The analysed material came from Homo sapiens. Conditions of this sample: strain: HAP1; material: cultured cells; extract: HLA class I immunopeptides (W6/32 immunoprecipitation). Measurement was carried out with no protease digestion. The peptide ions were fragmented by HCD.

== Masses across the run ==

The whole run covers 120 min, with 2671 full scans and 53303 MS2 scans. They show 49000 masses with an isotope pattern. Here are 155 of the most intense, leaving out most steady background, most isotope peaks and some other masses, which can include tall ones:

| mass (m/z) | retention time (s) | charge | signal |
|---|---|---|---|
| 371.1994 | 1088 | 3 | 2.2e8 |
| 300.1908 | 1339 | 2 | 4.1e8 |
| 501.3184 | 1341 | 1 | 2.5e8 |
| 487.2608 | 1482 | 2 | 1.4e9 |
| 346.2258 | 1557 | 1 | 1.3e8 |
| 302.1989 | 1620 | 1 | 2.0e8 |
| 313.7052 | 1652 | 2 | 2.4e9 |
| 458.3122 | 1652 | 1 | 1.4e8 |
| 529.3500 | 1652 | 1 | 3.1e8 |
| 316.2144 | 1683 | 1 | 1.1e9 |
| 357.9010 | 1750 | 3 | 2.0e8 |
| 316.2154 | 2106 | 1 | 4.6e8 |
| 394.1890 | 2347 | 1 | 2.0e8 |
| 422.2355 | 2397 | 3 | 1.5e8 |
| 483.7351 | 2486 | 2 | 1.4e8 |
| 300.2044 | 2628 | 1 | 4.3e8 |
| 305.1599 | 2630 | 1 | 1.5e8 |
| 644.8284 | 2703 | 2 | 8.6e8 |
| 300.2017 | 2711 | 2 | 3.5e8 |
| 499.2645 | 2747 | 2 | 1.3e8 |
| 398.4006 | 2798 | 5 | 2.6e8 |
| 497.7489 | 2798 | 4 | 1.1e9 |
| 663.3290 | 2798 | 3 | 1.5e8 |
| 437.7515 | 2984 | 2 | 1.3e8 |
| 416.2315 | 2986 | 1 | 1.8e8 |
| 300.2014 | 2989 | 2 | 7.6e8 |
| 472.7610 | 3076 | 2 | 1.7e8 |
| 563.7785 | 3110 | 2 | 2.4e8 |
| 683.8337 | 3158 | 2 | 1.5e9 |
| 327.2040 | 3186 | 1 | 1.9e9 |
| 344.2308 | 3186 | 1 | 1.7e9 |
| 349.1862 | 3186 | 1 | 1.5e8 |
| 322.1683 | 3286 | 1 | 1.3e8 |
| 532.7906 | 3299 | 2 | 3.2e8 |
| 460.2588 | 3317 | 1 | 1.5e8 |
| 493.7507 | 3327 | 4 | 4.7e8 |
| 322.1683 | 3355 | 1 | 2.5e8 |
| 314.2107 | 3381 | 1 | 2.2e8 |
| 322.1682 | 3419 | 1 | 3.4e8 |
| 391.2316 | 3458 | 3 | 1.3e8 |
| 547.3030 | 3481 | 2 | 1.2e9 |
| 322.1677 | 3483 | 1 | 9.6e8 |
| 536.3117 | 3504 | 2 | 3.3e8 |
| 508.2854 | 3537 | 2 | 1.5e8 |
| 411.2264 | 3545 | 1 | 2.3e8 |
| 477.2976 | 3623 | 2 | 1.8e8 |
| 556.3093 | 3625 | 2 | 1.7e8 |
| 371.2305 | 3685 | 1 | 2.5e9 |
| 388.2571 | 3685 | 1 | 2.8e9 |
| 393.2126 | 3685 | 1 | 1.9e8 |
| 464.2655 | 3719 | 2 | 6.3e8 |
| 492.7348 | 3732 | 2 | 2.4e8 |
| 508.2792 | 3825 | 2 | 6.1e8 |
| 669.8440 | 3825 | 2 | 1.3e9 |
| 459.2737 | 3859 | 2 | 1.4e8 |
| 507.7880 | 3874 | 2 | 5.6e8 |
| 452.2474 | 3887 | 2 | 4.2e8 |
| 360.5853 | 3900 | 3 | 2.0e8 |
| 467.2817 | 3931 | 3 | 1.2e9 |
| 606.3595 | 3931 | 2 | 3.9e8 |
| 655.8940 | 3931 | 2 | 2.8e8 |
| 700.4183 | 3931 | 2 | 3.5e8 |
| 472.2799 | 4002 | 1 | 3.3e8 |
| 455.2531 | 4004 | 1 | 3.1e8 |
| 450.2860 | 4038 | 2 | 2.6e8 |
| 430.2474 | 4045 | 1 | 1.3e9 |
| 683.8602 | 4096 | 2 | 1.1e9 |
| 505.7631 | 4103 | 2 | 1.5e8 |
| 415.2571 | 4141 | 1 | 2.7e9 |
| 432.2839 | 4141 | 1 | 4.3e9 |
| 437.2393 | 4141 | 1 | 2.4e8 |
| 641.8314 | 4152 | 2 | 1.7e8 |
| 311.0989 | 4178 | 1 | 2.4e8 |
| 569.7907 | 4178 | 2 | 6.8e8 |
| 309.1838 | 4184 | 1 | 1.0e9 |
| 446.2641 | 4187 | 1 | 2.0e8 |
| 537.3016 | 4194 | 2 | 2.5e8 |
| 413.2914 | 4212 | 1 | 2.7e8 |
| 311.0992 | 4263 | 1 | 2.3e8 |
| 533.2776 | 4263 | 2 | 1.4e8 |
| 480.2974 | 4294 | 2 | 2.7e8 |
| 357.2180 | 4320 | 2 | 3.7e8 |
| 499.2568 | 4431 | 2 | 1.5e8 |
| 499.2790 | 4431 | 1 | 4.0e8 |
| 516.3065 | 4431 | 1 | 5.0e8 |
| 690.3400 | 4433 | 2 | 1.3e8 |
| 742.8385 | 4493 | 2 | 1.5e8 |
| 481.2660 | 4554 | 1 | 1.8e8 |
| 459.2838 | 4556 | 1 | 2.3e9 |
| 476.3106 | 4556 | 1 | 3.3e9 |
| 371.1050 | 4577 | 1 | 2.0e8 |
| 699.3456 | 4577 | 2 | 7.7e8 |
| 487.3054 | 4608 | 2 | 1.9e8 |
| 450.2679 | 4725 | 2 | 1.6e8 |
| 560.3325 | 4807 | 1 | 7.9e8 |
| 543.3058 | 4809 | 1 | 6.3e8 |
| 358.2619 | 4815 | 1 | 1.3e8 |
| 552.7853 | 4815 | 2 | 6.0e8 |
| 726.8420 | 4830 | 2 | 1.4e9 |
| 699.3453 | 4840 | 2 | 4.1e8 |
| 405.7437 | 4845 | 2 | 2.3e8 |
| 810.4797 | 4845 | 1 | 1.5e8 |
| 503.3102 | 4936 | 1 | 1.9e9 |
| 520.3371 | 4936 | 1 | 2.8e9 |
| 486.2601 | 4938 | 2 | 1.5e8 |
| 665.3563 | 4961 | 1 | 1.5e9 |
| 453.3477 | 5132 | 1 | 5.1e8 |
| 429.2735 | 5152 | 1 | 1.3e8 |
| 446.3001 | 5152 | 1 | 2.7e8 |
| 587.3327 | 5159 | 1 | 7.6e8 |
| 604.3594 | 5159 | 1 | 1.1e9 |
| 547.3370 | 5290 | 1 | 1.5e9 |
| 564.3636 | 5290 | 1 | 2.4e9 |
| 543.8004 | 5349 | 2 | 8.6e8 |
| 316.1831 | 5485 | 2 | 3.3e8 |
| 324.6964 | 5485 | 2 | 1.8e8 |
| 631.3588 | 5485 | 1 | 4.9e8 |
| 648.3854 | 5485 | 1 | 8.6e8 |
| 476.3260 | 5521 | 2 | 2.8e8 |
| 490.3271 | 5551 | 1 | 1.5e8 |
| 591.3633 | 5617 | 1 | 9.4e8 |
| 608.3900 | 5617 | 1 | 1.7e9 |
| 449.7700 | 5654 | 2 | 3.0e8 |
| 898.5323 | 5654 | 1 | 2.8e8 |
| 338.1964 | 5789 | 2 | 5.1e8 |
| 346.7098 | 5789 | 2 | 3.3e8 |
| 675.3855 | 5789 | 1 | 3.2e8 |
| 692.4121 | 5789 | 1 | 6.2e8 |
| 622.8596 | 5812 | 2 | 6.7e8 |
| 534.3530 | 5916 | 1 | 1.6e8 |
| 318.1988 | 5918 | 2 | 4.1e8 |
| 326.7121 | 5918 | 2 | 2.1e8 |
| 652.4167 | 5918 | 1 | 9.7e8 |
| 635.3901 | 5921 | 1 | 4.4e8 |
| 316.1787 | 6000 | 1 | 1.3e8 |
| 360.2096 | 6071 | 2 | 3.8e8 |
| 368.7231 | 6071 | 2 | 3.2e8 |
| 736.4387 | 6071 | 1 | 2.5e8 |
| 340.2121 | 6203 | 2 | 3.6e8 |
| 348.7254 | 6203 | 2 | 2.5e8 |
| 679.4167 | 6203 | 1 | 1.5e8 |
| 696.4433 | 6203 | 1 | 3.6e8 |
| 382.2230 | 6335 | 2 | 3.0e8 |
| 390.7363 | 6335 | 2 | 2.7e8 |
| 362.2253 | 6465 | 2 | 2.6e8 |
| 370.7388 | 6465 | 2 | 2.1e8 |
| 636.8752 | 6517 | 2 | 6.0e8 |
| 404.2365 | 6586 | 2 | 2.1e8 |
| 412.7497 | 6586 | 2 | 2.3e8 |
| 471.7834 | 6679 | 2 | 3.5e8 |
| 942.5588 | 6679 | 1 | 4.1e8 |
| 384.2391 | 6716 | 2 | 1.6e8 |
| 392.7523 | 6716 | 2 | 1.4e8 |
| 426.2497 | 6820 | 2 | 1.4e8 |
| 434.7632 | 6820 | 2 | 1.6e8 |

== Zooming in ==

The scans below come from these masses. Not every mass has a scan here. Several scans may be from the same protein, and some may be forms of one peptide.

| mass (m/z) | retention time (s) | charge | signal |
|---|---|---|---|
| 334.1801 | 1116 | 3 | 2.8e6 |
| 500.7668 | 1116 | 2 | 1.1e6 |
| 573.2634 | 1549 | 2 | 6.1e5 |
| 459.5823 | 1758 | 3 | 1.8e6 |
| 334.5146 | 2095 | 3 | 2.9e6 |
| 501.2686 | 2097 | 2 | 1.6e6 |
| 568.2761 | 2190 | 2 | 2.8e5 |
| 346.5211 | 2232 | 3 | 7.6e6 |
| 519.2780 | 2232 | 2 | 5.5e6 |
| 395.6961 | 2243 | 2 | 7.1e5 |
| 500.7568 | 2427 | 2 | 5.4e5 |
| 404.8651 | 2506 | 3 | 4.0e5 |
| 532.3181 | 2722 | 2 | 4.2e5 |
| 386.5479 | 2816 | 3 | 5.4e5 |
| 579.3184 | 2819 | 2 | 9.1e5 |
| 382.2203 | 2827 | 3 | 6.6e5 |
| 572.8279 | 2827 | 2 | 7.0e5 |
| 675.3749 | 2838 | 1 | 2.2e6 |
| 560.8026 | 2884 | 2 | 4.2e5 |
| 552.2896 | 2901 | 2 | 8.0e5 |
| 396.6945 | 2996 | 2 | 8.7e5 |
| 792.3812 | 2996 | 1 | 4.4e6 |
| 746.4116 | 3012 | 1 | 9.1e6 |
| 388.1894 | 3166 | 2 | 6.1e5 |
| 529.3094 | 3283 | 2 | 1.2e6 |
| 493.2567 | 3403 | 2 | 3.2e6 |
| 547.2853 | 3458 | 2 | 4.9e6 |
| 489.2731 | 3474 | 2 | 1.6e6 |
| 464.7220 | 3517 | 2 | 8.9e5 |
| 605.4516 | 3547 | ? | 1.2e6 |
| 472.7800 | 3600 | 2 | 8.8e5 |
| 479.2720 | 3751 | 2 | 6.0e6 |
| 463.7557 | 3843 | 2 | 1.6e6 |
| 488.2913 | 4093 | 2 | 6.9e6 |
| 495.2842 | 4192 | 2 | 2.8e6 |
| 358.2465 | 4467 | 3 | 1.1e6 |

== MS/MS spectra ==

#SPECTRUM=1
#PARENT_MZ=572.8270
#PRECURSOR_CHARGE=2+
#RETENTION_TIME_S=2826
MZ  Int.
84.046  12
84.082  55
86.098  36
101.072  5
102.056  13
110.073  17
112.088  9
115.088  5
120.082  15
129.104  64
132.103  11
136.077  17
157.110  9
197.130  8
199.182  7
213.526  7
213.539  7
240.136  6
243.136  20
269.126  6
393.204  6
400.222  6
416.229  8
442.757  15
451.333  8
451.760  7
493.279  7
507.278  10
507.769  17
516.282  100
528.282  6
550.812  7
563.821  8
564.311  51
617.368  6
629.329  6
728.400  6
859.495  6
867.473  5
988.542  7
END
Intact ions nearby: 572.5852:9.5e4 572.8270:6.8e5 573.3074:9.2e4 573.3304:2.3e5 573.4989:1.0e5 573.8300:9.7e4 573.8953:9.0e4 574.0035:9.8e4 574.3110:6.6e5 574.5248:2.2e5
Suggested sequence: RELETVREL
ID confidence: high
Lower-ranked matches: none close
Identified fragments:
84.046 imm. E-H2O
86.098 imm. L/I
102.056 imm. E
112.088 imm. R-NH3
132.103 y1+
243.136 y2-H2O+
269.126 b2-NH3+
400.222 y3-NH3+
442.757 b7++
507.278 b8++
528.282 b4+
563.821 prec-H2O++
564.311 prec-NH3++
617.368 y5+
629.329 b5+
728.400 b6+
859.495 y7+
867.473 b7-NH3+
988.542 y8+

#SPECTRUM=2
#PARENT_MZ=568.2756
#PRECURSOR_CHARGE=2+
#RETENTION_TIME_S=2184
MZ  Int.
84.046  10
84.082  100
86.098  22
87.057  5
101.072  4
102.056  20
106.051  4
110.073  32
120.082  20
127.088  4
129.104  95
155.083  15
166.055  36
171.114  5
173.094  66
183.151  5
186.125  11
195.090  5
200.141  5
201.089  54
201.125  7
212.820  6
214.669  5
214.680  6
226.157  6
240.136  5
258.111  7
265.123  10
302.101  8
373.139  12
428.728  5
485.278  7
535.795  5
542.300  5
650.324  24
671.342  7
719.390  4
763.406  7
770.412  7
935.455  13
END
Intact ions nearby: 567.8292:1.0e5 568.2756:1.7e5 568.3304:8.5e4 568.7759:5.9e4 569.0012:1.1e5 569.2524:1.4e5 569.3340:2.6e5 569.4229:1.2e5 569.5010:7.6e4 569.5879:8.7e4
Suggested sequence: AEGDIGKAEVM[+15.9949]
ID confidence: high
Lower-ranked matches: none close
Identified fragments:
84.046 imm. E-H2O
84.082 imm. K-NH3
86.098 imm. L/I
102.056 imm. E
166.055 y1+
173.094 a2+
201.089 b2+
201.125 y2-CH4SO+
258.111 b3+
265.123 y2+
302.101 int EGD
373.139 b4+
650.324 y6+
671.342 b7+
763.406 y7+
935.455 y9+

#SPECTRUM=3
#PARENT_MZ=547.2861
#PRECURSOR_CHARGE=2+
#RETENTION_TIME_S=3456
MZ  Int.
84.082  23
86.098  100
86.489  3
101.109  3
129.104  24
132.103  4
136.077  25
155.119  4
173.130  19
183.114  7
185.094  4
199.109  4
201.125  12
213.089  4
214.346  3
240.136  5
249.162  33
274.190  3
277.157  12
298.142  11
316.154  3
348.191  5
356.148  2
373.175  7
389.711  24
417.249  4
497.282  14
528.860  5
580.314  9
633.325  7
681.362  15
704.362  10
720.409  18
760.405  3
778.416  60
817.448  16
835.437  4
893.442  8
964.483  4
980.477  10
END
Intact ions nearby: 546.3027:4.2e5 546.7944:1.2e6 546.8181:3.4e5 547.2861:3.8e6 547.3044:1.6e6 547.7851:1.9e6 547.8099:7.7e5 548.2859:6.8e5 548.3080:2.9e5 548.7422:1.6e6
Suggested sequence: LSDPTYREL
ID confidence: high
Lower-ranked matches: none close
Identified fragments:
86.098 imm. L/I
132.103 y1+
136.077 imm. Y
173.130 a2+
183.114 b2-H2O+
185.094 int DP-CO
199.109 int PT
201.125 b2+
213.089 int DP
298.142 b3-H2O+
316.154 b3+
389.711 y6++
417.249 y3+
580.314 y4+
681.362 y5+
760.405 y6-H2O+
778.416 y6+
893.442 y7+
980.477 y8+

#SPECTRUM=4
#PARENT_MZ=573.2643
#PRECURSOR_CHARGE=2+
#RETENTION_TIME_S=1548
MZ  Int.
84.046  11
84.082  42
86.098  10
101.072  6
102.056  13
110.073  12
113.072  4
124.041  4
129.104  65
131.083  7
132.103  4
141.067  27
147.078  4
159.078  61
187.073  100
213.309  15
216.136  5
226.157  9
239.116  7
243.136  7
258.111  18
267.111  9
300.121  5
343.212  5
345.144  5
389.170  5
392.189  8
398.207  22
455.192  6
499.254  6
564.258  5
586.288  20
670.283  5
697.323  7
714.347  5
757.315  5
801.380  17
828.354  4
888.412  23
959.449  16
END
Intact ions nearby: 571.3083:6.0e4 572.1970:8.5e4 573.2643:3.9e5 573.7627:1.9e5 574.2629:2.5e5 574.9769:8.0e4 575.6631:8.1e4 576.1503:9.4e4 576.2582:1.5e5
Suggested sequence: GEASSQSTHEL
ID confidence: high
Lower-ranked matches: none close
Identified fragments:
84.046 imm. E-H2O
86.098 imm. L/I
101.072 imm. Q
102.056 imm. E
110.073 imm. H
132.103 y1+
159.078 a2+
187.073 b2+
239.116 int TH
243.136 y2-H2O+
258.111 b3+
267.111 int HE
345.144 b4+
392.189 y7-H2O++
398.207 y3+
455.192 int STHE
499.254 y4+
564.258 prec-H2O++
586.288 y5+
697.323 y6-NH3+
714.347 y6+
801.380 y7+
888.412 y8+
959.449 y9+

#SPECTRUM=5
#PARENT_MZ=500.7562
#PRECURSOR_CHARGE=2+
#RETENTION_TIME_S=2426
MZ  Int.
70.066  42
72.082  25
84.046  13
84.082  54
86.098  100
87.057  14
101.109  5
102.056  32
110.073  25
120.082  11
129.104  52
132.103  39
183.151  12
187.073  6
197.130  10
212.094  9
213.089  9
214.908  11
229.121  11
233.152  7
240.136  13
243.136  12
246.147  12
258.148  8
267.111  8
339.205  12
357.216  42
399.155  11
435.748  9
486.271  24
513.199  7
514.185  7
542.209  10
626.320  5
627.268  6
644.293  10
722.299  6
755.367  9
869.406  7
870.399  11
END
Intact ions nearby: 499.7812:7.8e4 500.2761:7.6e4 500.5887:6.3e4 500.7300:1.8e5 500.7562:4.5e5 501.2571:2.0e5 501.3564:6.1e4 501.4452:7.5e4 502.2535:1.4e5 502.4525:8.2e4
Suggested sequence: KEVPDGENL
ID confidence: high
Lower-ranked matches: none close
Identified fragments:
70.066 imm. P
72.082 imm. V
84.046 imm. E-H2O
84.082 imm. K-NH3
86.098 imm. L/I
87.057 imm. N
101.109 a1+
102.056 imm. E
132.103 y1+
187.073 int GE
197.130 int VP
213.089 int PD
229.121 y2-NH3+
240.136 b2-H2O+
246.147 y2+
258.148 b2+
339.205 b3-H2O+
357.216 b3+
399.155 int PDGE
513.199 int PDGEN
626.320 b6+
627.268 y6-NH3+
644.293 y6+
755.367 b7+
869.406 b8+

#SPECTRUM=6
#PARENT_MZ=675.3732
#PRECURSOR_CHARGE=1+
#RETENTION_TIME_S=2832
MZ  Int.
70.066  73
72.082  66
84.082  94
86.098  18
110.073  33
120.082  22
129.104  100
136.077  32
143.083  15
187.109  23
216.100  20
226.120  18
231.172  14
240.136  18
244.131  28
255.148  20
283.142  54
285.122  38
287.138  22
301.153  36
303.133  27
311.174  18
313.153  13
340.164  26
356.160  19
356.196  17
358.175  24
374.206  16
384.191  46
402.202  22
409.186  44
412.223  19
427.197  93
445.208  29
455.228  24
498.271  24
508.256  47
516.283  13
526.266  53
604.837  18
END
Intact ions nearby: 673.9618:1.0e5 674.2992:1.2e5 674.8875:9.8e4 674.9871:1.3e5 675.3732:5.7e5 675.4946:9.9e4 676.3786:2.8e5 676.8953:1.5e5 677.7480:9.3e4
Suggested sequence: AATGGSVL
ID confidence: fairly high
Lower-ranked matches: none close
Identified fragments:
72.082 imm. V
86.098 imm. L/I
143.083 b2+
216.100 int TGG
231.172 y2+
244.131 b3+
283.142 b4-H2O+
287.138 int ATGG
301.153 b4+
303.133 int TGGS
340.164 b5-H2O+
358.175 b5+
427.197 b6-H2O+
445.208 b6+
526.266 b7-H2O+

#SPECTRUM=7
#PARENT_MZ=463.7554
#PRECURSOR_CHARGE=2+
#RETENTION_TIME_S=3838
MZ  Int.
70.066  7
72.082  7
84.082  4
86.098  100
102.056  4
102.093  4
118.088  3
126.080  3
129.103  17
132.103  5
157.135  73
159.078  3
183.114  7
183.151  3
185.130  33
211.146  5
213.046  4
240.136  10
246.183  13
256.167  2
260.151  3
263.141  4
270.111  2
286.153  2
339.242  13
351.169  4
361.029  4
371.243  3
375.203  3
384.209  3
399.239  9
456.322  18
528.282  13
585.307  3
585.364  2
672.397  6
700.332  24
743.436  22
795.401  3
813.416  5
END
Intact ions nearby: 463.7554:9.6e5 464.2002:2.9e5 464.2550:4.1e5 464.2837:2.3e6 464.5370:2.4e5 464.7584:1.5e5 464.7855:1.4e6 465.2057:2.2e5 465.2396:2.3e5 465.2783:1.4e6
Suggested sequence: SAHALSDLL
ID confidence: low
Lower-ranked matches: none close
Identified fragments:
86.098 imm. L/I
132.103 y1+
159.078 b2+
795.401 b8+
Likely co-fragmented peptide: ALASEPLKV (2+, m/z 464.28): y1+ 118.088, b2+ 185.130, y2+ 246.183, b3+ 256.167, y4+ 456.322, y5+ 585.364, y6+ 672.397, y7+ 743.436

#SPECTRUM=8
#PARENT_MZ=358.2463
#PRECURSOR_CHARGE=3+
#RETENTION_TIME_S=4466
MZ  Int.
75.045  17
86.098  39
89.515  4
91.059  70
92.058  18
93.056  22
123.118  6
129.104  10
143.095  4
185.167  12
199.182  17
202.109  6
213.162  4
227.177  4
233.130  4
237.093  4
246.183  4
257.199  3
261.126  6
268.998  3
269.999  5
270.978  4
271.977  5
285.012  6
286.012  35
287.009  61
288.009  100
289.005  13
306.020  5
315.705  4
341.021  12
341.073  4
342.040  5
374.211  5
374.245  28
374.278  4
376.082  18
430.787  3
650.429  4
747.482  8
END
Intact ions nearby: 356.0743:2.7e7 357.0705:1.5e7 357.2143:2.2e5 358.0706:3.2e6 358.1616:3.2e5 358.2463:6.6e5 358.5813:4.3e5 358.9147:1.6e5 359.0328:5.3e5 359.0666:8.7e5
Suggested sequence: VLLPYIKKV
ID confidence: fairly high
Lower-ranked matches: none close
Identified fragments:
86.098 imm. L/I
185.167 a2+
213.162 b2+
246.183 y2+
374.245 y6++
374.278 y3+
430.787 y7++
650.429 y5+
747.482 y6+

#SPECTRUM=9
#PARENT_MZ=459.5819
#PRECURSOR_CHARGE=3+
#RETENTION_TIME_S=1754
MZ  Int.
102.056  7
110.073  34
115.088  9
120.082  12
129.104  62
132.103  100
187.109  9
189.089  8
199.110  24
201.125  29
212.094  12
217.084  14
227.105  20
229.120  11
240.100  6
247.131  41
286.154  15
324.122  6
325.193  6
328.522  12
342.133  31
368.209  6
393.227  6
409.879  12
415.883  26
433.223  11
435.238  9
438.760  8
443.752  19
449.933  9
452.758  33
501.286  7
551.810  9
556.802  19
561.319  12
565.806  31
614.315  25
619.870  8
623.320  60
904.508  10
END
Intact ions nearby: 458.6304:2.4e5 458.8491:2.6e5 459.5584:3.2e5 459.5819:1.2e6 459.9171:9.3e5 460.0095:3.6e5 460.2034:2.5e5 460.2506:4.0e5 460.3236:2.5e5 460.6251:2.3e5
Suggested sequence: REFKKNTPEDL
ID confidence: high
Lower-ranked matches: none close
Identified fragments:
102.056 imm. E
120.082 imm. F
132.103 y1+
199.110 int TP
227.105 int PE
229.120 y2-H2O+
247.131 y2+
286.154 b2+
324.122 int PED-H2O
342.133 int PED
393.227 b6-H2O++
433.223 b3+
443.752 b7-H2O++
452.758 b7++
501.286 b8++
556.802 b9-H2O++
561.319 b4+
565.806 b9++
614.315 b10-H2O++
623.320 b10++
904.508 b7+

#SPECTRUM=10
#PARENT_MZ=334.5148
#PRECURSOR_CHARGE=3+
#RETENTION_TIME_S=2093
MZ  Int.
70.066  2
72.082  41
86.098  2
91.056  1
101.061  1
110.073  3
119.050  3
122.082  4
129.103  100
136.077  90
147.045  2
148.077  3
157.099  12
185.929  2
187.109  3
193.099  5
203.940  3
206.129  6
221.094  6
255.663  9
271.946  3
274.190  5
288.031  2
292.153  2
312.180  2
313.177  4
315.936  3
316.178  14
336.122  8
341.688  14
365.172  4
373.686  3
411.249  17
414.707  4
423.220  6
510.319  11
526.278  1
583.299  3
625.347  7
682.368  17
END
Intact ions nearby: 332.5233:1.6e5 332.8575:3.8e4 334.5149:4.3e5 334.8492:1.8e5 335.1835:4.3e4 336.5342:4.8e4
Suggested sequence: GVYGDVHRV
ID confidence: high
Lower-ranked matches: none close
Identified fragments:
72.082 imm. V
110.073 imm. H
129.103 a2+
136.077 imm. Y
157.099 b2+
193.099 int YG-CO
206.129 y3++
221.094 int YG
255.663 y4++
274.190 y2+
313.177 y5++
336.122 int YGD
341.688 y6++
411.249 y3+
414.707 y7-NH3++
423.220 y7++
510.319 y4+
625.347 y5+
682.368 y6+

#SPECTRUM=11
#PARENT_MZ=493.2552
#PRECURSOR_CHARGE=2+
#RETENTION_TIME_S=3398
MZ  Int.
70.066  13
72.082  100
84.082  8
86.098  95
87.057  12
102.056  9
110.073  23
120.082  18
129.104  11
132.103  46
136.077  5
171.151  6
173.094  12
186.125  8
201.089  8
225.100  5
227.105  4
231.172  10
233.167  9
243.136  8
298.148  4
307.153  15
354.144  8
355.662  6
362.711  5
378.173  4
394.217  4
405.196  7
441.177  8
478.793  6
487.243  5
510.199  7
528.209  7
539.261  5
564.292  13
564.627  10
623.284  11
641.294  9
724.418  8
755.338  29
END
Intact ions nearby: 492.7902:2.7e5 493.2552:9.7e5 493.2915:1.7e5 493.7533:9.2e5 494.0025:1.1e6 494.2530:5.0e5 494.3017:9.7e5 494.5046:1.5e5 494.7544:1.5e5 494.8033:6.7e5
Suggested sequence: SEHSSINVL
ID confidence: high
Lower-ranked matches: none close
Identified fragments:
72.082 imm. V
86.098 imm. L/I
87.057 imm. N
102.056 imm. E
110.073 imm. H
132.103 y1+
225.100 int HS
231.172 y2+
354.144 b3+
378.173 b7++
441.177 b4+
510.199 b5-H2O+
528.209 b5+
623.284 b6-H2O+
641.294 b6+
755.338 b7+

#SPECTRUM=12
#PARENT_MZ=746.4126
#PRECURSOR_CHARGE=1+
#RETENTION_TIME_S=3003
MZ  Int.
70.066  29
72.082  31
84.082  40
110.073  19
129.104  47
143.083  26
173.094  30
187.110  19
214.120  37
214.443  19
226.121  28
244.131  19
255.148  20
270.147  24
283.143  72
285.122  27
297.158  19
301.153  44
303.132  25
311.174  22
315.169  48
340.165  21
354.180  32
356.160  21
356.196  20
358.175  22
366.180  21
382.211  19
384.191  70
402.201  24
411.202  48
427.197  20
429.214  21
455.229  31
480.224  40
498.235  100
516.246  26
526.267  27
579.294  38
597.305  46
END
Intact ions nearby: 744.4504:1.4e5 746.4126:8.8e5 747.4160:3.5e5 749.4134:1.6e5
Suggested sequence: GGVSAGSLV
ID confidence: low
Lower-ranked matches: AAATGGSVL - very low; AATNSAVL - very low
The evidence is split between these peptides.
Identified fragments, assuming the first:
72.082 imm. V
214.120 b3+
226.121 int GVS-H2O
244.131 int GVS
283.143 b4-H2O+
301.153 b4+
303.132 int SAGS
315.169 int GVSA
354.180 b5-H2O+
411.202 b6-H2O+
429.214 b6+
498.235 b7-H2O+
516.246 b7+

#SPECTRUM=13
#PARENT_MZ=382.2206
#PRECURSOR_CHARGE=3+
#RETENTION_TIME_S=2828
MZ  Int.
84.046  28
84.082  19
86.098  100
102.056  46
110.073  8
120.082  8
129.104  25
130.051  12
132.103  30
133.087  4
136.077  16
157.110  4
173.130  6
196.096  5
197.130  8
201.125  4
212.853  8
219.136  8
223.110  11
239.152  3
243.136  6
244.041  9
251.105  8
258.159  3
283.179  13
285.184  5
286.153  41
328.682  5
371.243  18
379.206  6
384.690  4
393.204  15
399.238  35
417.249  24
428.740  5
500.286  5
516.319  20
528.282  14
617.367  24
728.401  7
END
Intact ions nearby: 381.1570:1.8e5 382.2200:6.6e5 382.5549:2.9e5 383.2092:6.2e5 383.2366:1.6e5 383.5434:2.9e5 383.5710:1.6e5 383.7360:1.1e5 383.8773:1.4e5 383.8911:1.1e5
The same neutral mass as scan 1, at another charge and at about the same time. Shared peaks include scan 1's b4+, b6+, y1+ and y5+.
Suggested sequence: RELETVREL
ID confidence: high
Lower-ranked matches: none close
Identified fragments:
84.046 imm. E-H2O
86.098 imm. L/I
102.056 imm. E
132.103 y1+
173.130 int TV-CO
201.125 int TV
243.136 y2-H2O+
258.159 a2+
286.153 b2+
371.243 a3+
399.238 b3+
417.249 y3+
500.286 a4+
516.319 y4+
528.282 b4+
617.367 y5+
728.401 b6+

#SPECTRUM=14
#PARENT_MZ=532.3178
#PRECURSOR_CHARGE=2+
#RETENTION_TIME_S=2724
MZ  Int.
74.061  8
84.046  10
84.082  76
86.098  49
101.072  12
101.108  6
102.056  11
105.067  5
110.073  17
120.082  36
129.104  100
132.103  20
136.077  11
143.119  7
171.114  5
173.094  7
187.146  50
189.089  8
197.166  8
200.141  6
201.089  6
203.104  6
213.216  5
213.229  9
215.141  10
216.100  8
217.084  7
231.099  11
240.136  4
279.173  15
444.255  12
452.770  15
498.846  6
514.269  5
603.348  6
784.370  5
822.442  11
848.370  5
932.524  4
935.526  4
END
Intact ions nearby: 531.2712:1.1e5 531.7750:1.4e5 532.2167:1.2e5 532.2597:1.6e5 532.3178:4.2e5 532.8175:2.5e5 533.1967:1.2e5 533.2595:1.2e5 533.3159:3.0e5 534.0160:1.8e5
Suggested sequence: KIAKESQFL
ID confidence: fairly high
Lower-ranked matches: KLGLTGSQFL - very low
The evidence is split between these peptides.
Identified fragments, assuming the first:
84.046 imm. E-H2O
84.082 imm. K-NH3
86.098 imm. L/I
101.072 imm. Q
101.108 a1+
102.056 imm. E
120.082 imm. F
132.103 y1+
279.173 y2+
822.442 y7+
932.524 b8+
935.526 y8+

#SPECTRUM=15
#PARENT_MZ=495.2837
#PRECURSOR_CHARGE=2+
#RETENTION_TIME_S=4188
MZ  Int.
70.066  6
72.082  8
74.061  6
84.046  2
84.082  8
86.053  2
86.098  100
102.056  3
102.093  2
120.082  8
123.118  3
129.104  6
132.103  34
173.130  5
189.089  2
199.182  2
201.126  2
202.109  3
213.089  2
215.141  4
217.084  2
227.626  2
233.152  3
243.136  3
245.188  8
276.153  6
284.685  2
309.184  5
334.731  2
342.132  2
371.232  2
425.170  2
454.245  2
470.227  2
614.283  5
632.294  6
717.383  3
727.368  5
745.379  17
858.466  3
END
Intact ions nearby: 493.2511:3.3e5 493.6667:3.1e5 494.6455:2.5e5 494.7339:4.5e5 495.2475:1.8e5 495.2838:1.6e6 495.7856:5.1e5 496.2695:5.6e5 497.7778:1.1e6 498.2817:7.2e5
Suggested sequence: KESEGTLLL
ID confidence: fairly high
Lower-ranked matches: none close
Identified fragments:
74.061 imm. T
84.046 imm. E-H2O
84.082 imm. K-NH3
86.098 imm. L/I
102.056 imm. E
132.103 y1+
189.089 int ES-CO
215.141 int TL
217.084 int ES
245.188 y2+
614.283 b6-H2O+
632.294 b6+
717.383 a7+
727.368 b7-H2O+
745.379 b7+
858.466 b8+

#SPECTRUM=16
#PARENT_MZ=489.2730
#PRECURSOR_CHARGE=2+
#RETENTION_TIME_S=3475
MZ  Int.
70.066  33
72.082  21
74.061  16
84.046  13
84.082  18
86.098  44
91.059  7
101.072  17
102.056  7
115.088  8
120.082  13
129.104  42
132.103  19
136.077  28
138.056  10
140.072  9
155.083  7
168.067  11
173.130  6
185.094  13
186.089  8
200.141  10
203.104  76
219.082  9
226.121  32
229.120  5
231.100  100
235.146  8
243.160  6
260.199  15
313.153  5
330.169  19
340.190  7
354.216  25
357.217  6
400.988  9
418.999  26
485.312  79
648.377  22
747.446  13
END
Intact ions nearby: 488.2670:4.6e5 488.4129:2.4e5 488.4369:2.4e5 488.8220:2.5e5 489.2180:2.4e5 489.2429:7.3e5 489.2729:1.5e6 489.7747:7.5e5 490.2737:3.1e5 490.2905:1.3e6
Suggested sequence: TEVYPGAKL
ID confidence: high
Lower-ranked matches: none close
Identified fragments:
70.066 imm. P
72.082 imm. V
74.061 a1+
84.046 imm. E-H2O
84.082 imm. K-NH3
86.098 imm. L/I
102.056 imm. E
132.103 y1+
136.077 imm. Y
155.083 int PG
200.141 int AK
203.104 a2+
226.121 int PGA
229.120 int EV
231.100 b2+
243.160 y5++
260.199 y2+
330.169 b3+
354.216 int PGAK
485.312 y5+
648.377 y6+
747.446 y7+

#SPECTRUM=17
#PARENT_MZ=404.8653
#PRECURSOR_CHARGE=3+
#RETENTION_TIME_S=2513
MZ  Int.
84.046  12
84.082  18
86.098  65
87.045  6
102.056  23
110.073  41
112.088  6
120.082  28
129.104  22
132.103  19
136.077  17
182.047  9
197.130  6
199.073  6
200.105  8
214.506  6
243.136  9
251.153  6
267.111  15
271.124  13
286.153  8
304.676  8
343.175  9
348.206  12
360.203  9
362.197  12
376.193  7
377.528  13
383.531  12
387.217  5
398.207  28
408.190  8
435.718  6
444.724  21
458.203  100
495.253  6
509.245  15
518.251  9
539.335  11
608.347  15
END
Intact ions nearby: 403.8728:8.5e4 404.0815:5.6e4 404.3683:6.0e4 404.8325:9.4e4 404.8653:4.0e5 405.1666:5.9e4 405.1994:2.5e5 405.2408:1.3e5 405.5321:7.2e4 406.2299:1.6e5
Suggested sequence: REGDM[+15.9949]PIHEL
ID confidence: high
Lower-ranked matches: none close
Identified fragments:
84.046 imm. E-H2O
86.098 imm. L/I
102.056 imm. E
110.073 imm. H
112.088 imm. R-NH3
132.103 y1+
243.136 y2-H2O+
251.153 int IH
267.111 int HE
286.153 b2+
304.676 y5++
343.175 b3+
348.206 int PIH
383.531 prec-CH4SO+++
398.207 y3+
408.190 b7++
458.203 b4+
608.347 y5+

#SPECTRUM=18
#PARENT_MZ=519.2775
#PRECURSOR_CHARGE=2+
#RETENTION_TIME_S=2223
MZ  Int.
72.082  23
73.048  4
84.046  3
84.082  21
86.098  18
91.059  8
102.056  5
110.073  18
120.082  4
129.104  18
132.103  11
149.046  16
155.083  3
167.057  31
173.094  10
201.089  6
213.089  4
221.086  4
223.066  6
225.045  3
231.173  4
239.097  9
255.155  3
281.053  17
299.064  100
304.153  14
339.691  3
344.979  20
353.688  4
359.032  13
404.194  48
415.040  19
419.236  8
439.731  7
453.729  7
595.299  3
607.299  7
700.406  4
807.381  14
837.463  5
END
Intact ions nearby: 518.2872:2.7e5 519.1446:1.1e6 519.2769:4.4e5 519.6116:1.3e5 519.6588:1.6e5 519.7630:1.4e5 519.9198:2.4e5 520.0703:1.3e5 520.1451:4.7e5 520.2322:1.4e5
Suggested sequence: AEHRTPDVL
ID confidence: high
Lower-ranked matches: none close
Identified fragments:
72.082 imm. V
84.046 imm. E-H2O
86.098 imm. L/I
102.056 imm. E
110.073 imm. H
132.103 y1+
173.094 a2+
201.089 b2+
231.173 y2+
404.194 b7++
419.236 y7++
453.729 b8++
595.299 b5+
700.406 y6+
807.381 b7+
837.463 y7+

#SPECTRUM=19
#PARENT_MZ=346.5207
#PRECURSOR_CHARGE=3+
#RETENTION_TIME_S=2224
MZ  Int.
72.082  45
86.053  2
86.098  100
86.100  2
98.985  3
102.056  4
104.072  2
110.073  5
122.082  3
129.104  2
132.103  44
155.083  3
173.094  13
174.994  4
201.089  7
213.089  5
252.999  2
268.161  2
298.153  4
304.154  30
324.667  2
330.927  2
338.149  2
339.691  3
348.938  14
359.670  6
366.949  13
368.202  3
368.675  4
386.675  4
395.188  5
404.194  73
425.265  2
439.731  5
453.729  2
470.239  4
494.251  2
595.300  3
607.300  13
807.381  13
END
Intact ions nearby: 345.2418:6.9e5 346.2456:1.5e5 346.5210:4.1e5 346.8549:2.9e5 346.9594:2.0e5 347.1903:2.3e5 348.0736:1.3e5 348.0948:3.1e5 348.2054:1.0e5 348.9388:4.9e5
Same neutral mass as scan 18, in a different charge state and at about the same time. The peaks in common include that scan's b2+, b5+, b7+, b7++, b8++ and y1+.
Suggested sequence: AEHRTPDVL
ID confidence: high
Lower-ranked matches: none close
Identified fragments:
72.082 imm. V
86.098 imm. L/I
102.056 imm. E
110.073 imm. H
132.103 y1+
173.094 a2+
201.089 b2+
213.089 int PD
298.153 b5++
338.149 b3+
395.188 b7-H2O++
404.194 b7++
453.729 b8++
470.239 int RTPD
494.251 b4+
595.300 b5+
807.381 b7+

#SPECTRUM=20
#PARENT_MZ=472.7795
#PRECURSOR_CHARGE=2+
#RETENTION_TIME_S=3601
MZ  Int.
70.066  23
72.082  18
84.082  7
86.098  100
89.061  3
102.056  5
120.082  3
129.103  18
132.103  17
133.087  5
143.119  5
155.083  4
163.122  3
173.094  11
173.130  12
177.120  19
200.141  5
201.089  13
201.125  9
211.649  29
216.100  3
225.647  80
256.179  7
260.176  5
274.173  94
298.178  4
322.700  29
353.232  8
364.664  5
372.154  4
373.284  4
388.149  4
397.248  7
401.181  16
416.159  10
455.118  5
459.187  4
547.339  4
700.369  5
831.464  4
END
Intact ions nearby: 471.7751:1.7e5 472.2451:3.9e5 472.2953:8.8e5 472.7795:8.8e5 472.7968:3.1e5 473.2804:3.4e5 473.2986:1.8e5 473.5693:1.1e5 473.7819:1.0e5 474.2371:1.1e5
Suggested sequence: ISDNAAKIL
ID confidence: high
Lower-ranked matches: none close
Identified fragments:
84.082 imm. K-NH3
86.098 imm. L/I
132.103 y1+
173.130 a2+
201.125 b2+
372.154 int DNAA
373.284 y3+
388.149 int SDNA
700.369 b7+
831.464 y8+

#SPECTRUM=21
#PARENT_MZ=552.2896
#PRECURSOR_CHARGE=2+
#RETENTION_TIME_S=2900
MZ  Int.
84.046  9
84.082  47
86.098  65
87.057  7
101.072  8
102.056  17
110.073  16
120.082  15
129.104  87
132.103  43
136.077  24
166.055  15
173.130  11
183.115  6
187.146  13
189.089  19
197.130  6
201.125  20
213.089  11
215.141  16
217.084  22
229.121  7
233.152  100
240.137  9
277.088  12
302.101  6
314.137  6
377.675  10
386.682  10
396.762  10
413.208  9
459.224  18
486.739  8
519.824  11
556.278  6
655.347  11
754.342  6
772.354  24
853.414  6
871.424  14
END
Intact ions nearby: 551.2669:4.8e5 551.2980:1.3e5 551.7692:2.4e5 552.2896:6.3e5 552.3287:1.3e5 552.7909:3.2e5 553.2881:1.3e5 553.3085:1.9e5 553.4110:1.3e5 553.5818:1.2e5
Suggested sequence: SEKNPSEVTL
ID confidence: high
Lower-ranked matches: none close
Identified fragments:
84.046 imm. E-H2O
84.082 imm. K-NH3
86.098 imm. L/I
87.057 imm. N
102.056 imm. E
132.103 y1+
173.130 int VT-CO
183.115 int VT-H2O
189.089 a2+
201.125 int VT
215.141 y2-H2O+
217.084 b2+
229.121 int EV
233.152 y2+
314.137 int PSE
377.675 b7-H2O++
386.682 b7++
413.208 int PSEV
459.224 b4+
486.739 b9++
556.278 b5+
754.342 b7-H2O+
772.354 b7+
853.414 b8-H2O+
871.424 b8+

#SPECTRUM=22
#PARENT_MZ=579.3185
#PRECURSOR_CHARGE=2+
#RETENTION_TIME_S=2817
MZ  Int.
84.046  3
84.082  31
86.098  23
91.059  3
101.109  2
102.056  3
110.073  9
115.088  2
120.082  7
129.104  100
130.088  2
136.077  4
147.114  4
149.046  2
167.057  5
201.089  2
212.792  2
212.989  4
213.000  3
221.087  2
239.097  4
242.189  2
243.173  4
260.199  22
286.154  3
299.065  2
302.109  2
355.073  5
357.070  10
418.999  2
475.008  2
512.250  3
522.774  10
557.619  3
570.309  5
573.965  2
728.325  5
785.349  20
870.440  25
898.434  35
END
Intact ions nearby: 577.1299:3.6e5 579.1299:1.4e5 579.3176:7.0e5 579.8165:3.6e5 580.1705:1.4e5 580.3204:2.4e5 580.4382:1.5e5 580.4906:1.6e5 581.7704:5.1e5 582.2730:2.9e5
Suggested sequence: REPESEGIKL
ID confidence: high
Lower-ranked matches: none close
Identified fragments:
84.046 imm. E-H2O
84.082 imm. K-NH3
86.098 imm. L/I
101.109 imm. K
102.056 imm. E
242.189 y2-H2O+
243.173 y2-NH3+
260.199 y2+
286.154 b2+
512.250 b4+
570.309 prec-H2O++
728.325 b6+
785.349 b7+
870.440 a8+
898.434 b8+

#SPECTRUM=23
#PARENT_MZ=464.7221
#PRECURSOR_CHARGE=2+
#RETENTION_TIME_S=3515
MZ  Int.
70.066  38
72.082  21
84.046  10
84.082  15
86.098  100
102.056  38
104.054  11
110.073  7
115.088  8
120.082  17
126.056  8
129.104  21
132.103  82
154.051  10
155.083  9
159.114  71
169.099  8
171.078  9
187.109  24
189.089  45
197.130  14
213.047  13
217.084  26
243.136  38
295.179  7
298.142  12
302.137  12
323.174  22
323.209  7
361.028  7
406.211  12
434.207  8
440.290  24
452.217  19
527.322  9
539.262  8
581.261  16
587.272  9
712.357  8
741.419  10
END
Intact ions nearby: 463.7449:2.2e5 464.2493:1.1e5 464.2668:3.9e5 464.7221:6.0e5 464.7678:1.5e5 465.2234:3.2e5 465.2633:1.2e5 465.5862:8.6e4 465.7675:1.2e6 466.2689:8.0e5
Suggested sequence: SEPGPAEEL
ID confidence: fairly high
Lower-ranked matches: none close
Identified fragments:
70.066 imm. P
84.046 imm. E-H2O
86.098 imm. L/I
102.056 imm. E
132.103 y1+
155.083 int PG
169.099 int PA
189.089 a2+
217.084 b2+
243.136 y2-H2O+
298.142 int PAE
323.174 int PGPA
452.217 int PGPAE
539.262 b6+
581.261 int PGPAEE
712.357 y7+

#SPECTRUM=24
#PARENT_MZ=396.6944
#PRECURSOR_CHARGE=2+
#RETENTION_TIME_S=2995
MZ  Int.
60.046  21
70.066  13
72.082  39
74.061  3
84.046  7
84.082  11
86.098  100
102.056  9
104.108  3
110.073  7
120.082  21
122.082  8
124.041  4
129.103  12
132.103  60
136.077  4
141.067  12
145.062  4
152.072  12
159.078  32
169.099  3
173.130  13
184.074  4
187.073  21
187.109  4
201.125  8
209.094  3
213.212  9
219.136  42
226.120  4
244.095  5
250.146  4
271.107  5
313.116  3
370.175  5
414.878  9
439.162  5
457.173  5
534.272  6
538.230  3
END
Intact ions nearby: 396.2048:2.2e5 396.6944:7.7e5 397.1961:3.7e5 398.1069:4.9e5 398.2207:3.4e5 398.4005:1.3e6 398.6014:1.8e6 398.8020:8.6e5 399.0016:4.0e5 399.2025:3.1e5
Suggested sequence: GEGSGSVSL
ID confidence: high
Lower-ranked matches: none close
Identified fragments:
60.046 imm. S
72.082 imm. V
84.046 imm. E-H2O
86.098 imm. L/I
102.056 imm. E
132.103 y1+
145.062 int GS
159.078 a2+
169.099 int SV-H2O
187.073 b2+
187.109 int SV
201.125 y2-H2O+
219.136 y2+
244.095 b3+
313.116 b4-H2O+
457.173 b6-H2O+

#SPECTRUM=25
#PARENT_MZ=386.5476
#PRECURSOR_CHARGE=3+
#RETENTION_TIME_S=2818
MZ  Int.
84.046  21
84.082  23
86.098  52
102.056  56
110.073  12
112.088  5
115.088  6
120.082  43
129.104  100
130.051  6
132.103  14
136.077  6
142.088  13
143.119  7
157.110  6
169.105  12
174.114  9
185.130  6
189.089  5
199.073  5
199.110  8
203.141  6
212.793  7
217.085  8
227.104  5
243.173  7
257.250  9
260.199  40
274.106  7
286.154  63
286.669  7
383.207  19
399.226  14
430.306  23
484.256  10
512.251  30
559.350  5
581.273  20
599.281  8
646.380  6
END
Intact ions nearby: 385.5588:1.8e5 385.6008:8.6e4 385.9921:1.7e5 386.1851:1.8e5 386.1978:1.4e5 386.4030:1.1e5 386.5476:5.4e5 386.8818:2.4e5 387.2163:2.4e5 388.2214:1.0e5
Same neutral mass as scan 22, in a different charge state and at about the same time. The peaks in common include that scan's b2+, b4+ and y2+.
Suggested sequence: REPESEGIKL
ID confidence: high
Lower-ranked matches: none close
Identified fragments:
84.046 imm. E-H2O
84.082 imm. K-NH3
86.098 imm. L/I
102.056 imm. E
112.088 imm. R-NH3
132.103 y1+
189.089 int ES-CO
199.073 int ES-H2O
199.110 int EP-CO
217.085 int ES
227.104 int EP
243.173 y2-NH3+
260.199 y2+
274.106 int SEG
286.154 b2+
383.207 b3+
430.306 y4+
484.256 a4+
512.251 b4+
559.350 y5+
581.273 b5-H2O+
599.281 b5+
646.380 y6+

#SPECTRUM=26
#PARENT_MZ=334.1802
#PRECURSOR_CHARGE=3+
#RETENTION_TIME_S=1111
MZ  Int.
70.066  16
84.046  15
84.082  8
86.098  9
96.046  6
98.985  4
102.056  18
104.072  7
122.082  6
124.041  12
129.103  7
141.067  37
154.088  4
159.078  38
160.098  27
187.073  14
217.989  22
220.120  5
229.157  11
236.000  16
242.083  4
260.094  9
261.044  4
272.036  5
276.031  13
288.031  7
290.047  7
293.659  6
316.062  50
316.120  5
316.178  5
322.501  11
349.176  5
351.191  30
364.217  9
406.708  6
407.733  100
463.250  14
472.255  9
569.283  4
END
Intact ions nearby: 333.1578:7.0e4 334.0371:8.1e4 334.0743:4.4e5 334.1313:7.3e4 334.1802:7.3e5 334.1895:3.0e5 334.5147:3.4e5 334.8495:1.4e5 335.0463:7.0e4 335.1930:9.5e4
Suggested sequence: GESGRERPL
ID confidence: fairly high
Lower-ranked matches: none close
Identified fragments:
70.066 imm. P
84.046 imm. E-H2O
86.098 imm. L/I
102.056 imm. E
159.078 a2+
187.073 b2+
229.157 y2+
364.217 y6++
407.733 y7++
463.250 y8-H2O++
472.255 y8++

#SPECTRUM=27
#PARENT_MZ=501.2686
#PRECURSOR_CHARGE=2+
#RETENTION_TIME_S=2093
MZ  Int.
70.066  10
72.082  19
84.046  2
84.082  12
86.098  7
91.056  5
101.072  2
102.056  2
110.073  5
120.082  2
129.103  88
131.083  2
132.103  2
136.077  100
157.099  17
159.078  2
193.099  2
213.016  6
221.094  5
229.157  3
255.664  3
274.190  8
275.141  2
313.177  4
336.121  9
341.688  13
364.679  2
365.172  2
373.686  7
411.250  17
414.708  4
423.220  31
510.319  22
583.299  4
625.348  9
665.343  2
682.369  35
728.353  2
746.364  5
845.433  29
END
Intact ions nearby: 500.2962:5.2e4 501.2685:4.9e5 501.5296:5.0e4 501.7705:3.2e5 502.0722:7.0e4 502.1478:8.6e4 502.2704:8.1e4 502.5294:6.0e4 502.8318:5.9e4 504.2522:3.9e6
The same neutral mass as scan 10, in a different charge state and at about the same time. Recurring here: scan 10's y3+, y4+, y4++, y5+, y5++, y6+, y6++ and y7++.
Suggested sequence: GVYGDVHRV
ID confidence: high
Lower-ranked matches: none close
Identified fragments:
72.082 imm. V
110.073 imm. H
129.103 a2+
136.077 imm. Y
157.099 b2+
193.099 int YG-CO
221.094 int YG
255.664 y4++
274.190 y2+
313.177 y5++
336.121 int YGD
341.688 y6++
411.250 y3+
414.708 y7-NH3++
423.220 y7++
510.319 y4+
625.348 y5+
665.343 y6-NH3+
682.369 y6+
845.433 y7+

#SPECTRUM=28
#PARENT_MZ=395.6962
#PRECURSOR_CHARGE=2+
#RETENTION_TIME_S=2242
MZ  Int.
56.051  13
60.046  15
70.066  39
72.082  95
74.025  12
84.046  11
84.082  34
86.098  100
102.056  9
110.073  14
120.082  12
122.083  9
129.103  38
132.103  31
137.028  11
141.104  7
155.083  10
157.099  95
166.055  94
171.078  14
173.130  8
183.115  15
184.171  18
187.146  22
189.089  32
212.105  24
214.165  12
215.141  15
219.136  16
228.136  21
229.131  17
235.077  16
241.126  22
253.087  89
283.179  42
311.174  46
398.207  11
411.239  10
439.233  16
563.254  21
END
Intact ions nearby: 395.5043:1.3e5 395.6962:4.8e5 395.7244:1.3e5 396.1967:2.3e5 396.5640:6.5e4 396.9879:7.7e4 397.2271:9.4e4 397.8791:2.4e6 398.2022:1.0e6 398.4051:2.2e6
Suggested sequence: VGAPGGVSM[+15.9949]
ID confidence: high
Lower-ranked matches: none close
Identified fragments:
60.046 imm. S
70.066 imm. P
72.082 imm. V
102.056 y1-CH4SO+
129.103 a2+
155.083 int PG
157.099 b2+
166.055 y1+
189.089 y2-CH4SO+
212.105 int PGG
228.136 b3+
235.077 y2-H2O+
253.087 y2+
311.174 int PGGV
398.207 int PGGVS
411.239 a6+
439.233 b6+
563.254 y6+

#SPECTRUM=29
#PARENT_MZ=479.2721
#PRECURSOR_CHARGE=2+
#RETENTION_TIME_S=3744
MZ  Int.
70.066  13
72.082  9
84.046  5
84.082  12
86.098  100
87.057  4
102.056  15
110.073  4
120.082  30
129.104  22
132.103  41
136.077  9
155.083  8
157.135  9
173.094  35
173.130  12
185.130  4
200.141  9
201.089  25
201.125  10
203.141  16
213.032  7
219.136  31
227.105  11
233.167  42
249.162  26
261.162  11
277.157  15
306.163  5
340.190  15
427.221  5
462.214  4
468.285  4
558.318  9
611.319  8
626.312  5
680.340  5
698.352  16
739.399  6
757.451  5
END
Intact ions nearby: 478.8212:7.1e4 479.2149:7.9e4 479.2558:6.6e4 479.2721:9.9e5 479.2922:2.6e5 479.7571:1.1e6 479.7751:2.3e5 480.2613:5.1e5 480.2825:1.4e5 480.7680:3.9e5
Suggested sequence: AEAKPELSL
ID confidence: high
Lower-ranked matches: none close
Identified fragments:
70.066 imm. P
84.046 imm. E-H2O
84.082 imm. K-NH3
86.098 imm. L/I
102.056 imm. E
132.103 y1+
173.094 a2+
200.141 int AK
201.089 b2+
201.125 y2-H2O+
219.136 y2+
227.105 int PE
340.190 int PEL
427.221 int PELS
468.285 int KPEL
558.318 y5+
739.399 b7+
757.451 y7+

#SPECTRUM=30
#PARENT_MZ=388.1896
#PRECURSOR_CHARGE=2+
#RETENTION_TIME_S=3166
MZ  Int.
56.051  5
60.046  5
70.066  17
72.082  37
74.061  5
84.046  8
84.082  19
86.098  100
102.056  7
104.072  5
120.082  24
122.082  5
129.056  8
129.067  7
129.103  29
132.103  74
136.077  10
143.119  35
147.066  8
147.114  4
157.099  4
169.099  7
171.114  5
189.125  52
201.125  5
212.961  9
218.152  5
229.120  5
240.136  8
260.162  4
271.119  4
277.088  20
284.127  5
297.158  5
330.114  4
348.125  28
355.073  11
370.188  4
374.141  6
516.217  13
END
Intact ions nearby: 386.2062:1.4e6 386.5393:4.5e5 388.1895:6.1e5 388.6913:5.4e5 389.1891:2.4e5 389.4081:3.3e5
Suggested sequence: M[+15.9949]EAPAAGL
ID confidence: high
Lower-ranked matches: none close
Identified fragments:
70.066 imm. P
84.046 imm. E-H2O
86.098 imm. L/I
102.056 imm. E
129.067 int AG
132.103 y1+
169.099 int AP
171.114 y2-H2O+
189.125 y2+
240.136 int APA
260.162 y3+
277.088 b2+
284.127 b3-CH4SO+
297.158 int PAAG
330.114 b3-H2O+
348.125 b3+
516.217 b5+

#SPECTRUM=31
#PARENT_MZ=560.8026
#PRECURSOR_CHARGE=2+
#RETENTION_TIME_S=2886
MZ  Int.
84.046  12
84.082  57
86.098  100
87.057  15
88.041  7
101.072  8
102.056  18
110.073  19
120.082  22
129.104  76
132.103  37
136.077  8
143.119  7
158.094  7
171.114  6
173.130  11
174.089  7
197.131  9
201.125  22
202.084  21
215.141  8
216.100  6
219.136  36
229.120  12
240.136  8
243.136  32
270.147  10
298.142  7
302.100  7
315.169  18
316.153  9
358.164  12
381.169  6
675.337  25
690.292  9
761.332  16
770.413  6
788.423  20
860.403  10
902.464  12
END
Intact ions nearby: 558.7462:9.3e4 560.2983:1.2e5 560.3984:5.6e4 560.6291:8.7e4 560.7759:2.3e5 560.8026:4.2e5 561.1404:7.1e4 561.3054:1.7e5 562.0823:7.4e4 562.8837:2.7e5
Suggested sequence: KETSATGINSL
ID confidence: fairly high
Lower-ranked matches: none close
Identified fragments:
84.046 imm. E-H2O
84.082 imm. K-NH3
86.098 imm. L/I
87.057 imm. N
102.056 imm. E
132.103 y1+
201.125 y2-H2O+
219.136 y2+
240.136 b2-H2O+
315.169 y3-H2O+
316.153 y3-NH3+
675.337 b7+
770.413 b8-H2O+
788.423 b8+
902.464 b9+

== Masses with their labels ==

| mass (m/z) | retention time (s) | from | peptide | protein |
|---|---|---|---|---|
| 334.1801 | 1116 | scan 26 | GESGRERPL | USP11 |
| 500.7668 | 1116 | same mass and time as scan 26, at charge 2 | GESGRERPL | USP11 |
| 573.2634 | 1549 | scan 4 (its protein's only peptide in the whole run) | GEASSQSTHEL | PLEKHG1 (rests on one peptide) |
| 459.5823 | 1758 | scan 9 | REFKKNTPEDL | CUX1 |
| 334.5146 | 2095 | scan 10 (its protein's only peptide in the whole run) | GVYGDVHRV | PTBP3 (rests on one peptide) |
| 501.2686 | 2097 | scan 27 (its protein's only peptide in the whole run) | GVYGDVHRV | PTBP3 (rests on one peptide) |
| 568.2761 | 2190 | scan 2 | AEGDIGKAEVM[+15.9949] | CRYBG3 |
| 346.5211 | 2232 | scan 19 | AEHRTPDVL | STIP1 |
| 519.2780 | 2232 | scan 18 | AEHRTPDVL | STIP1 |
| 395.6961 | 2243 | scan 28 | VGAPGGVSM[+15.9949] | GOPC |
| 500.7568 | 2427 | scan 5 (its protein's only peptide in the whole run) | KEVPDGENL | PIK3C3 (rests on one peptide) |
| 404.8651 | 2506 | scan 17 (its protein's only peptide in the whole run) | REGDM[+15.9949]PIHEL | MIER1 (rests on one peptide) |
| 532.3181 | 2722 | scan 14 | KIAKESQFL | CTNNA1 |
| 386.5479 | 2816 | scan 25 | REPESEGIKL | SECISBP2 |
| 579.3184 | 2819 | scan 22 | REPESEGIKL | SECISBP2 |
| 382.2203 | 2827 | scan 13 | RELETVREL | TLN1 |
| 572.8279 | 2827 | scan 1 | RELETVREL | TLN1 |
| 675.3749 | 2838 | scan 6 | AATGGSVL | RSRC2 |
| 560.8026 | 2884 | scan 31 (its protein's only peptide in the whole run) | KETSATGINSL | TRIM13 (rests on one peptide) |
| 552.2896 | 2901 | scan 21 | SEKNPSEVTL | CRYBG3 |
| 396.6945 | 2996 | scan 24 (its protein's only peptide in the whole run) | GEGSGSVSL | TNFSF9 (rests on one peptide) |
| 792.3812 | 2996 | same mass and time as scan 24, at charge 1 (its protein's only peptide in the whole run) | GEGSGSVSL | TNFSF9 (rests on one peptide) |
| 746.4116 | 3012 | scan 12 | GGVSAGSLV (only a guess) | - |
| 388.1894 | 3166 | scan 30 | M[+15.9949]EAPAAGL | RPN1 |
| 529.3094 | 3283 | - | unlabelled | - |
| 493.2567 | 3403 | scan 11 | SEHSSINVL | SSX2IP |
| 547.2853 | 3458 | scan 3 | LSDPTYREL | STIP1 |
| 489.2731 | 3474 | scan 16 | TEVYPGAKL | BMS1 |
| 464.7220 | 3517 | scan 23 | SEPGPAEEL | DHX8 |
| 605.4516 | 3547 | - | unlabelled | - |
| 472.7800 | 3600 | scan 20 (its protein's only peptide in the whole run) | ISDNAAKIL | PPP2R5C (rests on one peptide) |
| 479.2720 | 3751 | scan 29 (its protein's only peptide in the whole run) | AEAKPELSL | IAH1 (rests on one peptide) |
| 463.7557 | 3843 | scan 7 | SAHALSDLL (uncertain) | FRY, if the peptide is right |
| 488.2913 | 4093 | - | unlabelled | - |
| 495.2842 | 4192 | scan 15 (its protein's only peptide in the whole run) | KESEGTLLL | TDRKH (rests on one peptide) |
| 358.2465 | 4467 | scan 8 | VLLPYIKKV | FRY |

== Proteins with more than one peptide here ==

- Scans 2 and 21: 2 peptides of Very large A-kinase anchor protein (CRYBG3, Q68DQ2). These scans cover residues 1244-1253 and 1722-1732 of its 2970 residues.
- Scans 3, 18 and 19: 2 peptides of Stress-induced-phosphoprotein 1 (STIP1, P31948). These scans cover residues 147-155 and 328-336 of its 543 residues.